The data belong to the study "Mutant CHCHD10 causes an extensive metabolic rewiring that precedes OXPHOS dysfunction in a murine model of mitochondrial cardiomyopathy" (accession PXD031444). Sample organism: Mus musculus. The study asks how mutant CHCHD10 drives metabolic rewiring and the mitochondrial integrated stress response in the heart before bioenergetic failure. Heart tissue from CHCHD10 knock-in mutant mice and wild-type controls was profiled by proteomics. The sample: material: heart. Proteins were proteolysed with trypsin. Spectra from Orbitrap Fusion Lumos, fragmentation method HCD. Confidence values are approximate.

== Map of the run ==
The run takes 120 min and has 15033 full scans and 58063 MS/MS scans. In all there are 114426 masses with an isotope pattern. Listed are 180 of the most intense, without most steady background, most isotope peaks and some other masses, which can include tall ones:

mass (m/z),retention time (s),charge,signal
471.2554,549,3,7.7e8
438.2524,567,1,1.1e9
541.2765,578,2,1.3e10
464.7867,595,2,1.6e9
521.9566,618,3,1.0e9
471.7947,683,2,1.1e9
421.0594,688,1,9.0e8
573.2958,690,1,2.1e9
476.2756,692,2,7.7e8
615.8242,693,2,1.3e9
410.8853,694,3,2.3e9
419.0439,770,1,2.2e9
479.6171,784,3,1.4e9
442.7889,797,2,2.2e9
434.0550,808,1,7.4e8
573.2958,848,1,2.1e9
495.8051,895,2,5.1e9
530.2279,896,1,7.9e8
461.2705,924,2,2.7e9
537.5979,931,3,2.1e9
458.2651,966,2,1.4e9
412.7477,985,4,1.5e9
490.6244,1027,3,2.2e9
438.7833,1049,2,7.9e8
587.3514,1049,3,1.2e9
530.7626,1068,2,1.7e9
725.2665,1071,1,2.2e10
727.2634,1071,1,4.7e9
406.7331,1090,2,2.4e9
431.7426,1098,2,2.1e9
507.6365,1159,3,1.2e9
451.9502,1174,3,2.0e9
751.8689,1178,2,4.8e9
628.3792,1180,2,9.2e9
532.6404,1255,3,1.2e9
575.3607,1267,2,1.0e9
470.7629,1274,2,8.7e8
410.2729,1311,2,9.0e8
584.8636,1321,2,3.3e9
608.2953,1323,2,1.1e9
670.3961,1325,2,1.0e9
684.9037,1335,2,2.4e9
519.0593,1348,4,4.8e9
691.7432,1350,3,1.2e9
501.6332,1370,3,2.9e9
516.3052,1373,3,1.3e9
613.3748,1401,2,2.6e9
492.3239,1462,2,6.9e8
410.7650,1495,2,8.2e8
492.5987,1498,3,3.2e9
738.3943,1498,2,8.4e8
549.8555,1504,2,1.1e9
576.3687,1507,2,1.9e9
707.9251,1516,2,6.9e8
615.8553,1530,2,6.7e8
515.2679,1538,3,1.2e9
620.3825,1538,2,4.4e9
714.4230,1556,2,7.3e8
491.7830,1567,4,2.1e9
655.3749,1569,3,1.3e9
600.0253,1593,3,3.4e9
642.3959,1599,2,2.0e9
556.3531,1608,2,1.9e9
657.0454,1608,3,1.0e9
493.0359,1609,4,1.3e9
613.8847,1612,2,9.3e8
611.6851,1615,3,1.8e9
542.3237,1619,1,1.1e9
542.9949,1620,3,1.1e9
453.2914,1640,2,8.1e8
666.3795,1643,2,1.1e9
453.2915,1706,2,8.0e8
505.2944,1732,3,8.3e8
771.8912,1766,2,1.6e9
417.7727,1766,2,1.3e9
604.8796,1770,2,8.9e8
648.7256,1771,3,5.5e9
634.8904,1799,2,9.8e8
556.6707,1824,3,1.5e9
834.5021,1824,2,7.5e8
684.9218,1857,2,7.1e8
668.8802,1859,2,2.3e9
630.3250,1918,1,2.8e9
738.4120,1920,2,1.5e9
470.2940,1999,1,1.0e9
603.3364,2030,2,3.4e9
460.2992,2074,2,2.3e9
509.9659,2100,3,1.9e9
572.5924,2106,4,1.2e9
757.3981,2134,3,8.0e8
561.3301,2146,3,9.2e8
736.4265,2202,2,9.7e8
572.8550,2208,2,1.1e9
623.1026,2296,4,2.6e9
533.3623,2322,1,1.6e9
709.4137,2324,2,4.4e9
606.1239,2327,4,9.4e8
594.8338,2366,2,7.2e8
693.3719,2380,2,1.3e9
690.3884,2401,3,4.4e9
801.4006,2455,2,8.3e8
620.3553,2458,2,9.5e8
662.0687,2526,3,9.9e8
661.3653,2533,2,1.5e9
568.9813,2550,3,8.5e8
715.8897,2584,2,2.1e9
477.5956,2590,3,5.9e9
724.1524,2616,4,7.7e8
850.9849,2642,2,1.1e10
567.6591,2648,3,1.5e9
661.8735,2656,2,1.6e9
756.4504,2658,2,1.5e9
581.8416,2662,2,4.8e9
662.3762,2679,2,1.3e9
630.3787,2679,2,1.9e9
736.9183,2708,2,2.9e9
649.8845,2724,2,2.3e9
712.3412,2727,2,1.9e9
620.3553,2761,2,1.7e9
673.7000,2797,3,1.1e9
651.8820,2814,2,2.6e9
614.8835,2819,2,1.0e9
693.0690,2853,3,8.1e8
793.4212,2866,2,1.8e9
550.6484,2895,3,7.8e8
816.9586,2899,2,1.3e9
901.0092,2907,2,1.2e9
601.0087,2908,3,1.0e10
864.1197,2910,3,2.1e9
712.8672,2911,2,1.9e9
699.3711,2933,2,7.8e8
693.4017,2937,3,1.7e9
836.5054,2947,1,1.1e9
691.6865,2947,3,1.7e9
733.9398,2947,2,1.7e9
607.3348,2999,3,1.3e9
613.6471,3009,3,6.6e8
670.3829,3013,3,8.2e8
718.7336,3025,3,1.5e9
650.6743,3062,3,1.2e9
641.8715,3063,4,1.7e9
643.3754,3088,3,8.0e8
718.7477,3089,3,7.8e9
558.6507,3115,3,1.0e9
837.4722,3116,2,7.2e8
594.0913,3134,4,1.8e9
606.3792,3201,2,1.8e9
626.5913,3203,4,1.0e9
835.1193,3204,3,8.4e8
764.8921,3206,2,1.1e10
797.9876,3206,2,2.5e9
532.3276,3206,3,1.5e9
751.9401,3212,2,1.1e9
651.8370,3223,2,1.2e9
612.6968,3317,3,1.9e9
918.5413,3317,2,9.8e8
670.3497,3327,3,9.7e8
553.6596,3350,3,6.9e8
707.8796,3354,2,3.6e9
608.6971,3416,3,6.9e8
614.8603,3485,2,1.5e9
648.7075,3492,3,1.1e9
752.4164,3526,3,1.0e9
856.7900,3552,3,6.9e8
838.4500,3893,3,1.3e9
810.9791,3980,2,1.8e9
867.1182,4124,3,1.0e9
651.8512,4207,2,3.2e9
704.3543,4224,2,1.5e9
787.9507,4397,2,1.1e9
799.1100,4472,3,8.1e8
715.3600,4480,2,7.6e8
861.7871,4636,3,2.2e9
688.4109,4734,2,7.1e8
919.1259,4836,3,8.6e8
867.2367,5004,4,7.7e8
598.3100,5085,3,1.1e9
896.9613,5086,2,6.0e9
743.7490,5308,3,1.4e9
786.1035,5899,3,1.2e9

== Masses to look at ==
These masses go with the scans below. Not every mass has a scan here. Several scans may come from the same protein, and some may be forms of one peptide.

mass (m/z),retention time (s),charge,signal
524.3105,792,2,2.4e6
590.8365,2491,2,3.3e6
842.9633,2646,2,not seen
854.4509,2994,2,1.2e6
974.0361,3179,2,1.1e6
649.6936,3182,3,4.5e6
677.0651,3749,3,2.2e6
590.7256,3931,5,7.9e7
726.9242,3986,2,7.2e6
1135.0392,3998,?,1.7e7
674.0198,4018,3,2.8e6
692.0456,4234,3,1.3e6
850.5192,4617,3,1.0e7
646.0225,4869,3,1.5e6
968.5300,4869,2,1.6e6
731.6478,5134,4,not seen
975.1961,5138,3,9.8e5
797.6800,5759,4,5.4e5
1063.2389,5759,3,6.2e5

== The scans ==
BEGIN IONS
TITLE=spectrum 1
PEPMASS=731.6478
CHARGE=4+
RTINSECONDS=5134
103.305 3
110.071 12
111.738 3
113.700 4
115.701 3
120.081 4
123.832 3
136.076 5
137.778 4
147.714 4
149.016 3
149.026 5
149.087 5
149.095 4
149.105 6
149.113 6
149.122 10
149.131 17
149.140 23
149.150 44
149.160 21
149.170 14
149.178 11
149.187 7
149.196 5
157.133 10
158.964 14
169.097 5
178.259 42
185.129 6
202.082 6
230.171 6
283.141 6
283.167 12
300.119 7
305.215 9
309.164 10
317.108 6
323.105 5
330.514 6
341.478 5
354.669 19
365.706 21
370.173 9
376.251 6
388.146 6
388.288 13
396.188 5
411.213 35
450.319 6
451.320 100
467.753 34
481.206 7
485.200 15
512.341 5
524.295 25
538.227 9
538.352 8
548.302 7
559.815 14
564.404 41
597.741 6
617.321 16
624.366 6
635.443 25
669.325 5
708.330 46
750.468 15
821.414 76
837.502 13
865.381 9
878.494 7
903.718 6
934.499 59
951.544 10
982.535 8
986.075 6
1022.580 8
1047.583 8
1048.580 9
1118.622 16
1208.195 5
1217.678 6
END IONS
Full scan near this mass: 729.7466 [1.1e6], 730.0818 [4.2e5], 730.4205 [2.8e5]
Matched peaks:
451.320 y1
564.404 y2
635.443 y3
750.468 y4
837.502 y5
951.544 y6
1022.580 y7
548.302 b2
708.330 b3
821.414 b4
934.499 b5
1047.583 b6
1118.622 b7
1217.678 b8
157.133 internal-LA-CO
169.097 internal-PA
185.129 internal-LA
202.082 internal-NS
283.141 internal-PAN
317.108 internal-NSD
370.173 internal-SPAN
388.146 internal-ANSD
485.200 internal-PANSD
305.215 intact tag
1048.580 b6 13C
Proposed sequence: [TMTpro]-ENC[Carbamidomethyl]LILAVSPANSDLANSDALK[TMTpro]
Confidence: confident
Also possible: none in contention
From: Dynamin-1 (Dnm1, P39053)

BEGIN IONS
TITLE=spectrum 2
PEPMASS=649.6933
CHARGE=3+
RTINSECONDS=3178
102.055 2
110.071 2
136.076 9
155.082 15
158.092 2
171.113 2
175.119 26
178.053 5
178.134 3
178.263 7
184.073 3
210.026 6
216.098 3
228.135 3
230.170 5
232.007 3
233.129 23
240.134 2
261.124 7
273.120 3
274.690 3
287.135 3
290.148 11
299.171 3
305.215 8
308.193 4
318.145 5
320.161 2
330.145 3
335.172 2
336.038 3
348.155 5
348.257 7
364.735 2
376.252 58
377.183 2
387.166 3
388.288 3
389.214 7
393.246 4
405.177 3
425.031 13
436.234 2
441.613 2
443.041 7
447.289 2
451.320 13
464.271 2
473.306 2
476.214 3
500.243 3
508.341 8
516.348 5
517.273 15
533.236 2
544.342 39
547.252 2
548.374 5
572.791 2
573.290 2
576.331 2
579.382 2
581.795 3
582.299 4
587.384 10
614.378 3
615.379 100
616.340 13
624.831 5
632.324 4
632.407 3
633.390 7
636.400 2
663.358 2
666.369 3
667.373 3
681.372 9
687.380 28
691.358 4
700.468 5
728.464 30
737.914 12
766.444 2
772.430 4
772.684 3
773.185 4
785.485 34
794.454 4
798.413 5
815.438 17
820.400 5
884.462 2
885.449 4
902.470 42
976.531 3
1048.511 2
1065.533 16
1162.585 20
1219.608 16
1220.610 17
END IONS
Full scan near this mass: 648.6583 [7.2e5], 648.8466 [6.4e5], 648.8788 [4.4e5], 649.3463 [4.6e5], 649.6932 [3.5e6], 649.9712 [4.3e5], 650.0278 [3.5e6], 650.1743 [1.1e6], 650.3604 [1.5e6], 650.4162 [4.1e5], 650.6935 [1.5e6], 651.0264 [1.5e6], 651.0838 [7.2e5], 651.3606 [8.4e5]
Matched peaks:
175.119 y1
290.148 y2
389.214 y3
517.273 y4
616.340 y5
687.380 y6
815.438 y7
902.470 y8
1065.533 y9
1162.585 y10
581.795 y10++
1219.608 y11
376.252 b1
473.306 b2
544.342 b3
615.379 b4
728.464 b5
785.485 b6
158.092 y1-NH3
273.120 y2-NH3
500.243 y4-NH3
798.413 y7-NH3
884.462 y8-H2O
885.449 y8-NH3
1048.511 y9-NH3
572.791 y10-H2O++
348.257 a1
516.348 a3
587.384 a4
700.468 a5
155.082 internal-GP
171.113 internal-IG
216.098 internal-SQ
228.135 internal-VQ
233.129 internal-PY-CO
240.134 internal-PAA
261.124 internal-PY
287.135 internal-SQA
299.171 internal-QAV
318.145 internal-GPY
330.145 internal-PYS-H2O
348.155 internal-PYS
405.177 internal-GPYS
476.214 internal-PYSQ
547.252 internal-PYSQA
136.076 immonium Y
305.215 intact tag
573.290 y10-H2O++ 13C
582.299 y10++ 13C
1220.610 y11 13C
Proposed sequence: [TMTpro]-APAAIGPYSQAVQVDR
Confidence: confident
Also possible: none in contention
From: 2-iminobutanoate/2-iminopropanoate deaminase (Rida, P52760)

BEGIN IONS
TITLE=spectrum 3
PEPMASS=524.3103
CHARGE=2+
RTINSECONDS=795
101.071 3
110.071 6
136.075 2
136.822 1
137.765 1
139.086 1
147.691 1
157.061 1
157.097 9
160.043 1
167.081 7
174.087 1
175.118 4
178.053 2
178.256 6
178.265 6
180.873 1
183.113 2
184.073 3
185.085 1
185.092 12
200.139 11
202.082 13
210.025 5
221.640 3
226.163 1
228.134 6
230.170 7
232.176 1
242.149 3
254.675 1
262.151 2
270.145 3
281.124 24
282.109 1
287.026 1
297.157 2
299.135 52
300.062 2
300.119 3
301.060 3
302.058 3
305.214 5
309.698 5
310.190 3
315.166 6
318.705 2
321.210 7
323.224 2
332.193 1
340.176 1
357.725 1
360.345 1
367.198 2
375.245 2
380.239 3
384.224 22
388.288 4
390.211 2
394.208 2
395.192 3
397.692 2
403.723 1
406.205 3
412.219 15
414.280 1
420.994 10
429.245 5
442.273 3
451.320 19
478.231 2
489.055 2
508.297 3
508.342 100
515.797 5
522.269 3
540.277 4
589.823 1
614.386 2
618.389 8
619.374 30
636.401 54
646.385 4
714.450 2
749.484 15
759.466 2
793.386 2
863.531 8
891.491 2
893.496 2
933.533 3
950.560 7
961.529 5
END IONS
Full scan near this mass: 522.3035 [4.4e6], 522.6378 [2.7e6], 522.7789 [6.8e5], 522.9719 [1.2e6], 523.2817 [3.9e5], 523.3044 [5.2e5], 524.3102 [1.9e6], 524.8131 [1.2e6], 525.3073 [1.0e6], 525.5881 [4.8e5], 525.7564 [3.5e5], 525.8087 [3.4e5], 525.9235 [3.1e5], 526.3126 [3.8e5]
Matched peaks:
451.320 y1
508.342 y2
636.401 y3
228.134 b2
315.166 b3
412.219 b4
540.277 b5
618.389 y3-H2O
619.374 y3-NH3
297.157 b3-H2O
394.208 b4-H2O
395.192 b4-NH3
522.269 b5-H2O
200.139 a2
384.224 a4
515.797 precursor-NH3++
157.097 internal-SP-CO
167.081 internal-SP-H2O
174.087 internal-NS-CO
184.073 internal-NS-H2O
185.092 internal-SP
202.082 internal-NS
281.124 internal-NSP-H2O
299.135 internal-NSP
101.071 immonium Q
305.214 intact tag
Proposed sequence: LNSPQGK[TMTpro]
Confidence: fairly confident
Also possible: none in contention
From: Dynamin-1 (Dnm1, P39053)

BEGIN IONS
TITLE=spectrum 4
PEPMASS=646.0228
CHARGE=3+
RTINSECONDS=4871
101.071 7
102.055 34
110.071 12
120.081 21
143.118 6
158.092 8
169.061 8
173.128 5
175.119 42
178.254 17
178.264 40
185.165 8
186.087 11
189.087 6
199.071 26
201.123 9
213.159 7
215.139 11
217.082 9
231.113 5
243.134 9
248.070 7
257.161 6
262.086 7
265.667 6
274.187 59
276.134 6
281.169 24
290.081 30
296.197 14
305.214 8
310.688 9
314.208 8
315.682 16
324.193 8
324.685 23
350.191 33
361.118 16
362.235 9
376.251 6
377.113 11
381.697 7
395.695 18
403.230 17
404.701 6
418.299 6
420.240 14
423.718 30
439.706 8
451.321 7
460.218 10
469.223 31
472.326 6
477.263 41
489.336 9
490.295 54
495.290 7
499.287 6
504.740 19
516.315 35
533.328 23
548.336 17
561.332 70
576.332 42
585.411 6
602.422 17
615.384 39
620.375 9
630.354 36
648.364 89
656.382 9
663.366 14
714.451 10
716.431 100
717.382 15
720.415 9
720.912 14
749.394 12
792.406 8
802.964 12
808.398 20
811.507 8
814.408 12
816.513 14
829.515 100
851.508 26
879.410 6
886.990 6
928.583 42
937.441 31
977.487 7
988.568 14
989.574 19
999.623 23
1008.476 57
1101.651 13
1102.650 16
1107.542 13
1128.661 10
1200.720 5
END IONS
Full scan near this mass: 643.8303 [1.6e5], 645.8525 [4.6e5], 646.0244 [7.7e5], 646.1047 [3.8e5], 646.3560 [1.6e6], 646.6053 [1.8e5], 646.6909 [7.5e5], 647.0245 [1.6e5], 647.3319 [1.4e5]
Matched peaks:
175.119 y1
274.187 y2
403.230 y3
516.315 y4
615.384 y5
716.431 y6
829.515 y7
928.583 y8
999.623 y9
1128.661 y10
362.235 b1
490.295 b2
561.332 b3
648.364 b4
808.398 b5
937.441 b6
1008.476 b7
1107.542 b8
158.092 y1-NH3
257.161 y2-NH3
499.287 y4-NH3
811.507 y7-H2O
630.354 b4-H2O
173.128 internal-TV-CO
185.165 internal-VL-CO
201.123 internal-TV
213.159 internal-VL
215.139 internal-LT
243.134 internal-LE
248.070 internal-SC[Carbamidomethyl]
262.086 internal-C[Carbamidomethyl]E-CO
290.081 internal-C[Carbamidomethyl]E
296.197 internal-VLT-H2O
314.208 internal-VLT
361.118 internal-C[Carbamidomethyl]EA
377.113 internal-SC[Carbamidomethyl]E
101.071 immonium Q
102.055 immonium E
305.214 intact tag
Proposed sequence: [TMTpro]-GQASC[Carbamidomethyl]EAVLTVLEVR
Confidence: confident
Also possible: none in contention
From: Striated muscle-specific serine/threonine-protein kinase (Speg, Q62407)
Probably mixed in: [TMTpro]-DGVSEGQFQQVLHHELLAIR [z=4] - y4 472.326, b2 477.263, b3 576.332, y5 585.411, b4 663.366, y6 714.451, b5 792.406, y7 851.508, b7 977.487, y8 988.568, y9 1101.651, y10 1200.720

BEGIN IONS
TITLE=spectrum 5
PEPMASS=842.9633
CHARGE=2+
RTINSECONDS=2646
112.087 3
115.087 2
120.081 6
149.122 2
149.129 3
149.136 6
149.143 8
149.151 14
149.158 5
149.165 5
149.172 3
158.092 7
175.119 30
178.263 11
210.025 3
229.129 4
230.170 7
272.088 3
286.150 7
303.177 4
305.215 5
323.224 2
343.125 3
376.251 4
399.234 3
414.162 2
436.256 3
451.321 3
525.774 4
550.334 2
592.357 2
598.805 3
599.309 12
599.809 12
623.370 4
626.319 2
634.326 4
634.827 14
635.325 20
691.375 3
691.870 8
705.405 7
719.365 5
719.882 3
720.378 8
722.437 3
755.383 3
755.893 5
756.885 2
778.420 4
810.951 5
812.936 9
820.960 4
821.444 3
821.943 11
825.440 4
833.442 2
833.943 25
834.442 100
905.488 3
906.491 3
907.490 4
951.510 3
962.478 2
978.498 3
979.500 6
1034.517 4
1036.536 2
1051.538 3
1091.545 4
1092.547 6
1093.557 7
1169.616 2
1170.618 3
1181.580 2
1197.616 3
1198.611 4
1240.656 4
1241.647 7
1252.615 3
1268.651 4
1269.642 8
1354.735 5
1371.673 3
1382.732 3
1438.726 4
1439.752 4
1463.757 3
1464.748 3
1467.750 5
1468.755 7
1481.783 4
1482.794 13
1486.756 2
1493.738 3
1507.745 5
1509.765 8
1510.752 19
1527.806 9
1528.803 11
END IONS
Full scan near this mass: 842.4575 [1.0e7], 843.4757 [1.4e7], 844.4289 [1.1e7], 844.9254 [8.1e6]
Matched peaks:
175.119 y1
303.177 y3
705.405 y7
834.442 y8
905.488 y9
1034.517 y10
1091.545 y11
436.256 b1
592.357 b2
778.420 b4
978.498 b6
598.805 b8++
634.326 b9++
158.092 y1-NH3
229.129 y2-NH3
286.150 y3-NH3
399.234 y4-NH3
833.442 precursor-NH3++
112.087 immonium R-NH3
120.081 immonium F
305.215 intact tag
599.309 b8++ 13C
599.809 b8++ 13C2
634.827 b9++ 13C
635.325 b9++ 13C2
833.943 precursor-NH3++ 13C
906.491 y9 13C
907.490 y9 13C2
979.500 b6 13C
1092.547 y11 13C
1093.557 y11 13C2
Proposed sequence: [TMTpro]-MRGEAEAFAIGAR isolated at M+2
Confidence: fairly confident
Also possible: none in contention
From: Flotillin-1 (Flot1, O08917)

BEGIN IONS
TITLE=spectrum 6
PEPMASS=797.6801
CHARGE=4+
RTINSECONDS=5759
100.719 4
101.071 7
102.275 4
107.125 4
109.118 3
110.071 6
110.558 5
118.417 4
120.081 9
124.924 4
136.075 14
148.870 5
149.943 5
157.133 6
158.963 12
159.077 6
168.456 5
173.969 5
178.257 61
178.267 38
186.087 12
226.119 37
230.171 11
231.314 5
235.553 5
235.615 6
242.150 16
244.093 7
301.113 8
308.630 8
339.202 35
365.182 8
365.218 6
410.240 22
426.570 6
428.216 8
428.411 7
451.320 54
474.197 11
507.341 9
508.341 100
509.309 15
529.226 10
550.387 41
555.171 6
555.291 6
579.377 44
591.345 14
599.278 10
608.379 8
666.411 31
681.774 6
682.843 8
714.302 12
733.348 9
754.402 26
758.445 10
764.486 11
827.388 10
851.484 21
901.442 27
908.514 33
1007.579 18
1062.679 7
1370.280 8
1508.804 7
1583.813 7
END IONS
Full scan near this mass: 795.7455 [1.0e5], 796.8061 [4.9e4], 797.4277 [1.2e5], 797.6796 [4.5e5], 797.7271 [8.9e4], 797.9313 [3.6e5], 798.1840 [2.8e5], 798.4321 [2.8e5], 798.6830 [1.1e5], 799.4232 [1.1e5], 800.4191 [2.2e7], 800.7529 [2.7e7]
Matched peaks:
451.320 y1
508.341 y2
579.377 y3
666.411 y4
851.484 y6
908.514 y7
1007.579 y8
758.445 y13++
242.150 b2
428.216 b4
733.348 b7
301.113 internal-NAD
339.202 internal-LPQ
410.240 internal-PQIA
509.309 internal-PQIAV
608.379 internal-PQIAVV
101.071 immonium Q
120.081 immonium F
Proposed sequence: LQDAFSAIGQNADLDLPQIAVVGGQSAGK[TMTpro]
Confidence: fairly confident
Also possible: none in contention
From: Dynamin-1 (Dnm1, P39053)

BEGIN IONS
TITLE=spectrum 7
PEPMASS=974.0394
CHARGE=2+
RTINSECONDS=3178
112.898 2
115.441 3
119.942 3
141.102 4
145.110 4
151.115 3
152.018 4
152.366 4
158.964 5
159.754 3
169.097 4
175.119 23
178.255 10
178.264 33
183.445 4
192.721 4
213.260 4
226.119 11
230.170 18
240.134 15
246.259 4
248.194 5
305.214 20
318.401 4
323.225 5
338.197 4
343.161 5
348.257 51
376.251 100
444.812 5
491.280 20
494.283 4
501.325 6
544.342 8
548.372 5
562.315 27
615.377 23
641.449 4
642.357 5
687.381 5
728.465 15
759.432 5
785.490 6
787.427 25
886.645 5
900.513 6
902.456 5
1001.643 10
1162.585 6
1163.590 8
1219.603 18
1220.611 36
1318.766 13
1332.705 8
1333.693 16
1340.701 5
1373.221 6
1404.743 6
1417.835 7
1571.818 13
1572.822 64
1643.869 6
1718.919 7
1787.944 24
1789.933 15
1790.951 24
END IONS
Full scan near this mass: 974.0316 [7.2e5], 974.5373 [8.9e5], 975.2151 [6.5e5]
Same neutral mass as scan 2, at another charge and at about the same time. Recurring here: that scan's b4, b5, b6, y1, y6, y8, y10 and y11.
Matched peaks:
175.119 y1
687.381 y6
902.456 y8
1162.585 y10
1219.603 y11
1332.705 y12
1571.818 y15
376.251 b1
544.342 b3
615.377 b4
728.465 b5
785.490 b6
348.257 a1
240.134 internal-PAA
343.161 internal-QVD
305.214 intact tag
1163.590 y10 13C
Proposed sequence: [TMTpro]-APAAIGPYSQAVQVDR
Confidence: confident
Also possible: none in contention
From: 2-iminobutanoate/2-iminopropanoate deaminase (Rida, P52760)

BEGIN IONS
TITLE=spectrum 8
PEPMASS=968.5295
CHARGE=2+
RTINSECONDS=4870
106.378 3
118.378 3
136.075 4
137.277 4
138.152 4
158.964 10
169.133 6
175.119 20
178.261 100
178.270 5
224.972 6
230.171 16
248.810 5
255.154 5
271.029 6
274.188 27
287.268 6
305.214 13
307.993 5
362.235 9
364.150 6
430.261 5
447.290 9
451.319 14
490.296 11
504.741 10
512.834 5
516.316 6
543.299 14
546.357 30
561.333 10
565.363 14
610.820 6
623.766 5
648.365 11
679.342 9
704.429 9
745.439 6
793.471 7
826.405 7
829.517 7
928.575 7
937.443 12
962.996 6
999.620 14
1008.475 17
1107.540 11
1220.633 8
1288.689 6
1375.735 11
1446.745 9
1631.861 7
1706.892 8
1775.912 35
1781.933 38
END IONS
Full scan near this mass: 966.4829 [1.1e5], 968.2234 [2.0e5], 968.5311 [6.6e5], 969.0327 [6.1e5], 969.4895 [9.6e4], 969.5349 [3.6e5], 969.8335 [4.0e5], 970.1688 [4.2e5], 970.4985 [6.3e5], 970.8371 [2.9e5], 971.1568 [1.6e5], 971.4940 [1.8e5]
Same neutral mass as scan 4, at another charge and at about the same time. Recurring here: that scan's b7, b8, y1, y2, y4, y7, y8 and y9.
Matched peaks:
175.119 y1
274.188 y2
516.316 y4
829.517 y7
928.575 y8
999.620 y9
1288.689 y11
1375.735 y12
362.235 b1
490.296 b2
561.333 b3
648.365 b4
937.443 b6
1008.475 b7
1107.540 b8
1220.633 b9
305.214 intact tag
Proposed sequence: [TMTpro]-GQASC[Carbamidomethyl]EAVLTVLEVR
Confidence: confident
Also possible: none in contention
From: Striated muscle-specific serine/threonine-protein kinase (Speg, Q62407)

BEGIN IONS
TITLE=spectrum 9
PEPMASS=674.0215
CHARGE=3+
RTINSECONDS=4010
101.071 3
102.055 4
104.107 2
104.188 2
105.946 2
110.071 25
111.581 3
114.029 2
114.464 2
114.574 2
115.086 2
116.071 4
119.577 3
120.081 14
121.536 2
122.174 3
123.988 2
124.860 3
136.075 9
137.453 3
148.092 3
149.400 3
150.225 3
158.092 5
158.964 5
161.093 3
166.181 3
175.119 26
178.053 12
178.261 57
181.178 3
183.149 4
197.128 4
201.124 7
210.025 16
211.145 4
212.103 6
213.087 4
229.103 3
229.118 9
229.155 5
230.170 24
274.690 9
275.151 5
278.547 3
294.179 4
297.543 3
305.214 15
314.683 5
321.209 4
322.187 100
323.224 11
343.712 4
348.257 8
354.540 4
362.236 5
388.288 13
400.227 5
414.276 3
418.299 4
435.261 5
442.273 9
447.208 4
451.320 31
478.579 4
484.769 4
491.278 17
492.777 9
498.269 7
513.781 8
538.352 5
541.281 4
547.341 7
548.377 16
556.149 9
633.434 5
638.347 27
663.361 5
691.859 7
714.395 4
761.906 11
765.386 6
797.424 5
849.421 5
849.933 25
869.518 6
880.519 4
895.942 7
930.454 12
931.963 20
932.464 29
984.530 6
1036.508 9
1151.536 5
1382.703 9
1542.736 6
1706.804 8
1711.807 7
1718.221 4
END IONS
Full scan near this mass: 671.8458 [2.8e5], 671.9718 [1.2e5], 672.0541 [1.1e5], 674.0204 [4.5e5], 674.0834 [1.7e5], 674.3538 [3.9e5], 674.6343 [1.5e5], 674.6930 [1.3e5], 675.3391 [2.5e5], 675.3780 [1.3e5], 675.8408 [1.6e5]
Matched peaks:
175.119 y1
322.187 y2
869.518 y4
435.261 y4++
492.777 y5++
1382.703 y8
691.859 y8++
765.386 y9++
362.236 b1
491.278 b2
638.347 b3
1036.508 b6
1151.536 b7
849.933 b9++
158.092 y1-NH3
541.281 y6-H2O++
663.361 internal-DDK[TMTpro]
102.055 immonium E
120.081 immonium F
305.214 intact tag
Proposed sequence: [TMTpro]-GEFPWDDK[TMTpro]DFR
Confidence: confident
Also possible: none in contention
From: Mitochondrial inner membrane m-AAA protease component AFG3L1 (Afg3l1, Q920A7)

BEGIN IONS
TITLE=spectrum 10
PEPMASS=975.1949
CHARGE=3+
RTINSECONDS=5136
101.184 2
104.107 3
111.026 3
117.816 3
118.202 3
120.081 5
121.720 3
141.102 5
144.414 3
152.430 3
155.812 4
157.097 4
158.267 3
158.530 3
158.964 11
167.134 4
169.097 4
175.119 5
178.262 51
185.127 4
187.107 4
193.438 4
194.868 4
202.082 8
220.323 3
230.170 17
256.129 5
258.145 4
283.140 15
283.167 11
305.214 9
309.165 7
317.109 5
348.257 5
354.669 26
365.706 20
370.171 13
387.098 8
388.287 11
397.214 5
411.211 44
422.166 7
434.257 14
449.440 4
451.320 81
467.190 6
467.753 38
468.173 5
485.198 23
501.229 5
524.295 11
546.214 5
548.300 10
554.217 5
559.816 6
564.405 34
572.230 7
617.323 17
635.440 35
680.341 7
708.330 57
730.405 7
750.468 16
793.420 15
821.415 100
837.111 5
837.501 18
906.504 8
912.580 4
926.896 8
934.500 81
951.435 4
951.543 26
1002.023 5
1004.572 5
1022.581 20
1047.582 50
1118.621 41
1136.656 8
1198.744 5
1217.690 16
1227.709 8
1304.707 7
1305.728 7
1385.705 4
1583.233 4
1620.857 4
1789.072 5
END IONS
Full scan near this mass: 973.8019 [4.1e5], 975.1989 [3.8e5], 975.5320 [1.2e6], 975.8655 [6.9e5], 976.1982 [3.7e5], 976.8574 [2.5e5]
Same neutral mass as scan 1, in a different charge state and at about the same time. The peaks in common include that scan's b8, y1, y2, y3, y4, y5, y6 and y7.
Matched peaks:
451.320 y1
564.405 y2
635.440 y3
750.468 y4
837.501 y5
951.543 y6
1022.581 y7
434.257 b1
548.300 b2
708.330 b3
821.415 b4
934.500 b5
1047.582 b6
1118.621 b7
1217.690 b8
1004.572 y7-H2O
680.341 a3
793.420 a4
906.504 a5
141.102 internal-PA-CO
169.097 internal-PA
185.127 internal-LA
187.107 internal-VS
202.082 internal-NS
256.129 internal-SPA
258.145 internal-AVS
283.140 internal-PAN
317.109 internal-NSD
370.171 internal-SPAN
485.198 internal-PANSD
305.214 intact tag
Proposed sequence: [TMTpro]-ENC[Carbamidomethyl]LILAVSPANSDLANSDALK[TMTpro]
Confidence: confident
Also possible: none in contention
From: Dynamin-1 (Dnm1, P39053)

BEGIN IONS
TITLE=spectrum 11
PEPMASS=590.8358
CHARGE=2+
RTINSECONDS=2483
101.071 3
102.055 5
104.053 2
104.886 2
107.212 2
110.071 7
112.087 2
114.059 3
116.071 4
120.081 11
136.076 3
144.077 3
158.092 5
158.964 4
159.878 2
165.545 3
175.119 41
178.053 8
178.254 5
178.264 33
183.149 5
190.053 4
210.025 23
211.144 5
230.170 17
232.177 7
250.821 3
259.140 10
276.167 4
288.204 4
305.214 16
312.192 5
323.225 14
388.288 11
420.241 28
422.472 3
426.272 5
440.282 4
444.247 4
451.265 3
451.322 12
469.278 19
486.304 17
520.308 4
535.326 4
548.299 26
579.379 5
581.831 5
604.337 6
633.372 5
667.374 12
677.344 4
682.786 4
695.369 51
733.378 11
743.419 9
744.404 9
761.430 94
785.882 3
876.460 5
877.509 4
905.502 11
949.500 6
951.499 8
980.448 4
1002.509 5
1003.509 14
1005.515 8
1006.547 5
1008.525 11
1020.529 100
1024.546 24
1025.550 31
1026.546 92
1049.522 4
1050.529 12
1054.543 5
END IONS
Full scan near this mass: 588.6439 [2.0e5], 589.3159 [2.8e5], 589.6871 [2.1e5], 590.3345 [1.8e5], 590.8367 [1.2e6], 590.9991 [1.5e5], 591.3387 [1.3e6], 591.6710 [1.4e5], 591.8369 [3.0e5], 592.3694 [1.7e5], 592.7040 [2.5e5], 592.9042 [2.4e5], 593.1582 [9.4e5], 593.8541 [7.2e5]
Matched peaks:
175.119 y1
276.167 y2
486.304 y4
633.372 y5
761.430 y6
420.241 b1
548.299 b2
695.369 b3
905.502 b5
1006.547 b6
158.092 y1-NH3
259.140 y2-NH3
469.278 y4-NH3
743.419 y6-H2O
744.404 y6-NH3
520.308 a2
667.374 a3
877.509 a5
581.831 precursor-H2O++
312.192 internal-PLT
101.071 immonium Q
112.087 immonium R-NH3
120.081 immonium F
305.214 intact tag
Proposed sequence: [TMTpro]-DQFPLTR
Confidence: confident
Also possible: none in contention
From: Striated muscle-specific serine/threonine-protein kinase (Speg, Q62407)

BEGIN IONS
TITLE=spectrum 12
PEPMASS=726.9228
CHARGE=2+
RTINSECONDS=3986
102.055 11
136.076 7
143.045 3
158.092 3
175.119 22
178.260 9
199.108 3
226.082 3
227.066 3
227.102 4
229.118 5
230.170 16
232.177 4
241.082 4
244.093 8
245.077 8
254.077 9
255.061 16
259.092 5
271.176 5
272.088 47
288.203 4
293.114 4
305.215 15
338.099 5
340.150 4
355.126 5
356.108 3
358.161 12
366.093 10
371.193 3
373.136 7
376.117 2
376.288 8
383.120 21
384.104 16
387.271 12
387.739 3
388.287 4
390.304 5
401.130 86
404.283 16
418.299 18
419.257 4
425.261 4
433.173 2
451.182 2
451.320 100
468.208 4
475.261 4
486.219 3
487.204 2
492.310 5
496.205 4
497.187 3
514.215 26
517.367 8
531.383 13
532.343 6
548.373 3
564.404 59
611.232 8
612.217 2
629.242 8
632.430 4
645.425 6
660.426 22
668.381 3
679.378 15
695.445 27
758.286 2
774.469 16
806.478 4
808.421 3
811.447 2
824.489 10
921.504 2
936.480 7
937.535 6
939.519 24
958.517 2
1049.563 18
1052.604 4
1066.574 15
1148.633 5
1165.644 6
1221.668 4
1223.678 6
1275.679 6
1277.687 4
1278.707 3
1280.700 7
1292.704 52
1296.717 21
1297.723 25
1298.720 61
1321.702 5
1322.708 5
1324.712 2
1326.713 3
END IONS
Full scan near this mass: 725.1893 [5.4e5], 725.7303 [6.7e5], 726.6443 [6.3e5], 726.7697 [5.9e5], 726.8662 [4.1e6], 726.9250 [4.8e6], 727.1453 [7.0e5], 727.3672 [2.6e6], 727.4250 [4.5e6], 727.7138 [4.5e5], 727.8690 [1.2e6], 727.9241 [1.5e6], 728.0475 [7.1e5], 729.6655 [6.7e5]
Matched peaks:
175.119 y1
288.203 y2
387.271 y3
679.378 y5
808.421 y6
936.480 y7
1049.563 y8
404.283 b1
517.367 b2
645.425 b3
774.469 b4
937.535 b5
1066.574 b6
1165.644 b7
158.092 y1-NH3
271.176 y2-NH3
376.288 a1
102.055 immonium E
136.076 immonium Y
305.215 intact tag
Proposed sequence: [TMTpro]-VLQEYEVLR
Confidence: confident
Also possible: none in contention
From: Striated muscle-specific serine/threonine-protein kinase (Speg, Q62407)

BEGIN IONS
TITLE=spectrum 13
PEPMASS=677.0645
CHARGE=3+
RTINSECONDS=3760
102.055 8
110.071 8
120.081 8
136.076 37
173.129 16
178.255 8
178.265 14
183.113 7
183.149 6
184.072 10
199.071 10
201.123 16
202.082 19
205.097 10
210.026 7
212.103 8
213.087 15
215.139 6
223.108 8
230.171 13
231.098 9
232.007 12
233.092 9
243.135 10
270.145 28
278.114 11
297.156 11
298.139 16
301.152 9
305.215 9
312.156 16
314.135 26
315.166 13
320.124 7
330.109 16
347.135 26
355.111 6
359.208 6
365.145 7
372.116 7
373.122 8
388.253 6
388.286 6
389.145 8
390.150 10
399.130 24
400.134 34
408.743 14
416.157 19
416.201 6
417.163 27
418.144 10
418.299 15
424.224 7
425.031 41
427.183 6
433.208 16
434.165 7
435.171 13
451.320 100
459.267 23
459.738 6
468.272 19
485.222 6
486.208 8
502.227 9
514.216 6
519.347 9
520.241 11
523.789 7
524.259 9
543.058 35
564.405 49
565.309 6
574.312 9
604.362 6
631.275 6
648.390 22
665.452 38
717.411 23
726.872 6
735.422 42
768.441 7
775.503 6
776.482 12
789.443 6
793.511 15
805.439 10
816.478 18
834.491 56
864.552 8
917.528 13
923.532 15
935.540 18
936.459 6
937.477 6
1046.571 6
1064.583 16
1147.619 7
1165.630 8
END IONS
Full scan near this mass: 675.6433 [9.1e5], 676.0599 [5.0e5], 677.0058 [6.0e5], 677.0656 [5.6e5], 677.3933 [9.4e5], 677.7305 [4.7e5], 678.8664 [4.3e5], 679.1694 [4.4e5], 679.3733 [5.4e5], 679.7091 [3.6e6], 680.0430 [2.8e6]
Matched peaks:
451.320 y1
564.405 y2
665.452 y3
793.511 y4
864.552 y5
418.299 b1
519.347 b2
648.390 b3
735.422 b4
834.491 b5
935.540 b6
1064.583 b7
1165.630 b8
775.503 y4-H2O
776.482 y4-NH3
388.253 y4-H2O++
717.411 b4-H2O
816.478 b5-H2O
917.528 b6-H2O
1046.571 b7-H2O
1147.619 b8-H2O
301.152 internal-TAQ
102.055 immonium E
305.215 intact tag
Proposed sequence: [TMTpro]-ITESVTETAQTIK[TMTpro]
Confidence: confident
Also possible: none in contention
From: Synapse-associated protein 1 (Syap1, Q9D5V6)

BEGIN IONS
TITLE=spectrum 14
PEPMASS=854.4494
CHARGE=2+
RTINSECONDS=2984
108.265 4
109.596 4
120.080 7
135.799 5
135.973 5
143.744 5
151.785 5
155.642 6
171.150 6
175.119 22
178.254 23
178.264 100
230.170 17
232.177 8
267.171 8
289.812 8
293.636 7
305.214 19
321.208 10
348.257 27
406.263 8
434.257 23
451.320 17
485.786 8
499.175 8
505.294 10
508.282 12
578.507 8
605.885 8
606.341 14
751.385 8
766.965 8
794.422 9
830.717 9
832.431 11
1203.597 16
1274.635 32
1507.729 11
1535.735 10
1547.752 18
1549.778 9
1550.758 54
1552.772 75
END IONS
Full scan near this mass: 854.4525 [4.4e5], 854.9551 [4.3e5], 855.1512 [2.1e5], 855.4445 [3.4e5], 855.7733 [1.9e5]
Matched peaks:
175.119 y1
1203.597 y10
1274.635 y11
434.257 b1
505.294 b2
606.341 b3
794.422 b5
406.263 a1
120.080 immonium F
305.214 intact tag
Proposed sequence: [TMTpro]-EATSTFTNITYR
Confidence: leaning
Also possible: none in contention
From: Integrin beta-3 (Itgb3, O54890), if the peptide is right

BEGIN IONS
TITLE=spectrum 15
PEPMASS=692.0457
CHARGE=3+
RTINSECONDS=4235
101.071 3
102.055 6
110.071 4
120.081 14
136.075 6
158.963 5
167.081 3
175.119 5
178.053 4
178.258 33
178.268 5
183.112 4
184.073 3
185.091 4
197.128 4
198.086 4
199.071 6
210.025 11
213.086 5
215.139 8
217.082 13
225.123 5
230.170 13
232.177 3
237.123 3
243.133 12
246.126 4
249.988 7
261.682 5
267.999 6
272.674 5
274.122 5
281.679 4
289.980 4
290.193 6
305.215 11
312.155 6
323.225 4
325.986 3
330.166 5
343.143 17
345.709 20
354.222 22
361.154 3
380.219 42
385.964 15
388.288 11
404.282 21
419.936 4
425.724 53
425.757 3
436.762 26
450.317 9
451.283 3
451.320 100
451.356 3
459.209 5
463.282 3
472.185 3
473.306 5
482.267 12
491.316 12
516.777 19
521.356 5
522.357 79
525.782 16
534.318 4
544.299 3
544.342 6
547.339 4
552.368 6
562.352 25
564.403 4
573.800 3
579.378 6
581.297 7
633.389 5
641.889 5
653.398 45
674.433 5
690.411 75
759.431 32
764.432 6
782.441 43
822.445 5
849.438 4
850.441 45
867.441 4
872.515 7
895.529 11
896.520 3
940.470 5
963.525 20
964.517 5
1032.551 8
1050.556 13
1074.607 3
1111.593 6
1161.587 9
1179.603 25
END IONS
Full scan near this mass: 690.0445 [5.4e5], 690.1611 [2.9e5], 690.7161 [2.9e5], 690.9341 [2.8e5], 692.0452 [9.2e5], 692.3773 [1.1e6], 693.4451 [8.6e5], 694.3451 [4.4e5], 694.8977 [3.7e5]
Matched peaks:
451.320 y1
522.357 y2
261.682 y2++
653.398 y3
782.441 y4
895.529 y5
1111.593 y7
404.282 b1
491.316 b2
562.352 b3
690.411 b4
850.441 b5
963.525 b6
1050.556 b7
1179.603 b8
764.432 y4-H2O
473.306 b2-H2O
544.342 b3-H2O
1032.551 b7-H2O
1161.587 b8-H2O
822.445 a5
199.071 internal-SE-H2O
215.139 internal-EI-CO
217.082 internal-SE
225.123 internal-EI-H2O
243.133 internal-EI
246.126 internal-C[Carbamidomethyl]L-CO
274.122 internal-C[Carbamidomethyl]L
312.155 internal-LSE-H2O
330.166 internal-LSE
343.143 internal-C[Carbamidomethyl]LS-H2O
361.154 internal-C[Carbamidomethyl]LS
459.209 internal-SEIE
101.071 immonium Q
102.055 immonium E
305.215 intact tag
Proposed sequence: [TMTpro]-VSAQC[Carbamidomethyl]LSEIEMAK[TMTpro]
Confidence: confident
Also possible: none in contention
From: Flotillin-1 (Flot1, O08917)

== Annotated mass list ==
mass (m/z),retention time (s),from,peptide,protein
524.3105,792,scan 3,LNSPQGK[TMTpro],Dnm1
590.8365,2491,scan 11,[TMTpro]-DQFPLTR,Speg
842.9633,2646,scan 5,[TMTpro]-MRGEAEAFAIGAR isolated at M+2,Flot1
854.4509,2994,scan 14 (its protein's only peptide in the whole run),[TMTpro]-EATSTFTNITYR (uncertain),"Itgb3, if the peptide is right (rests on one peptide)"
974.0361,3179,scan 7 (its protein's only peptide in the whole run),[TMTpro]-APAAIGPYSQAVQVDR,Rida (rests on one peptide)
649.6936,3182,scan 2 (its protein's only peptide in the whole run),[TMTpro]-APAAIGPYSQAVQVDR,Rida (rests on one peptide)
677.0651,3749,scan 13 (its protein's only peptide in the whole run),[TMTpro]-ITESVTETAQTIK[TMTpro],Syap1 (rests on one peptide)
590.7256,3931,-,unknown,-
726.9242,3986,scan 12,[TMTpro]-VLQEYEVLR,Speg
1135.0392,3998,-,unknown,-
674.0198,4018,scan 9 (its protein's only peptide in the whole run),[TMTpro]-GEFPWDDK[TMTpro]DFR,Afg3l1 (rests on one peptide)
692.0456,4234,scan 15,[TMTpro]-VSAQC[Carbamidomethyl]LSEIEMAK[TMTpro],Flot1
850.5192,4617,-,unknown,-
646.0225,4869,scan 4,[TMTpro]-GQASC[Carbamidomethyl]EAVLTVLEVR,Speg
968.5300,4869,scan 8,[TMTpro]-GQASC[Carbamidomethyl]EAVLTVLEVR,Speg
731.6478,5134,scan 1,[TMTpro]-ENC[Carbamidomethyl]LILAVSPANSDLANSDALK[TMTpro],Dnm1
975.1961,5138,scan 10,[TMTpro]-ENC[Carbamidomethyl]LILAVSPANSDLANSDALK[TMTpro],Dnm1
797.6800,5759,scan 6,LQDAFSAIGQNADLDLPQIAVVGGQSAGK[TMTpro],Dnm1
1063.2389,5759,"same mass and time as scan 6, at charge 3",LQDAFSAIGQNADLDLPQIAVVGGQSAGK[TMTpro],Dnm1

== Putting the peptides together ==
- Scans 1, 3, 6 and 10: 3 peptides of Dynamin-1 (Dnm1, P39053). These scans cover residues 16-44, 167-188 and 851-857 of its 867 residues.
- Scans 4, 8, 11 and 12: 3 peptides of Striated muscle-specific serine/threonine-protein kinase (Speg, Q62407). These scans cover residues 117-131, 599-605 and 3002-3010 of its 3262 residues.
- Scans 5 and 15: 2 peptides of Flotillin-1 (Flot1, O08917). These scans cover residues 199-211 and 318-330 of its 428 residues.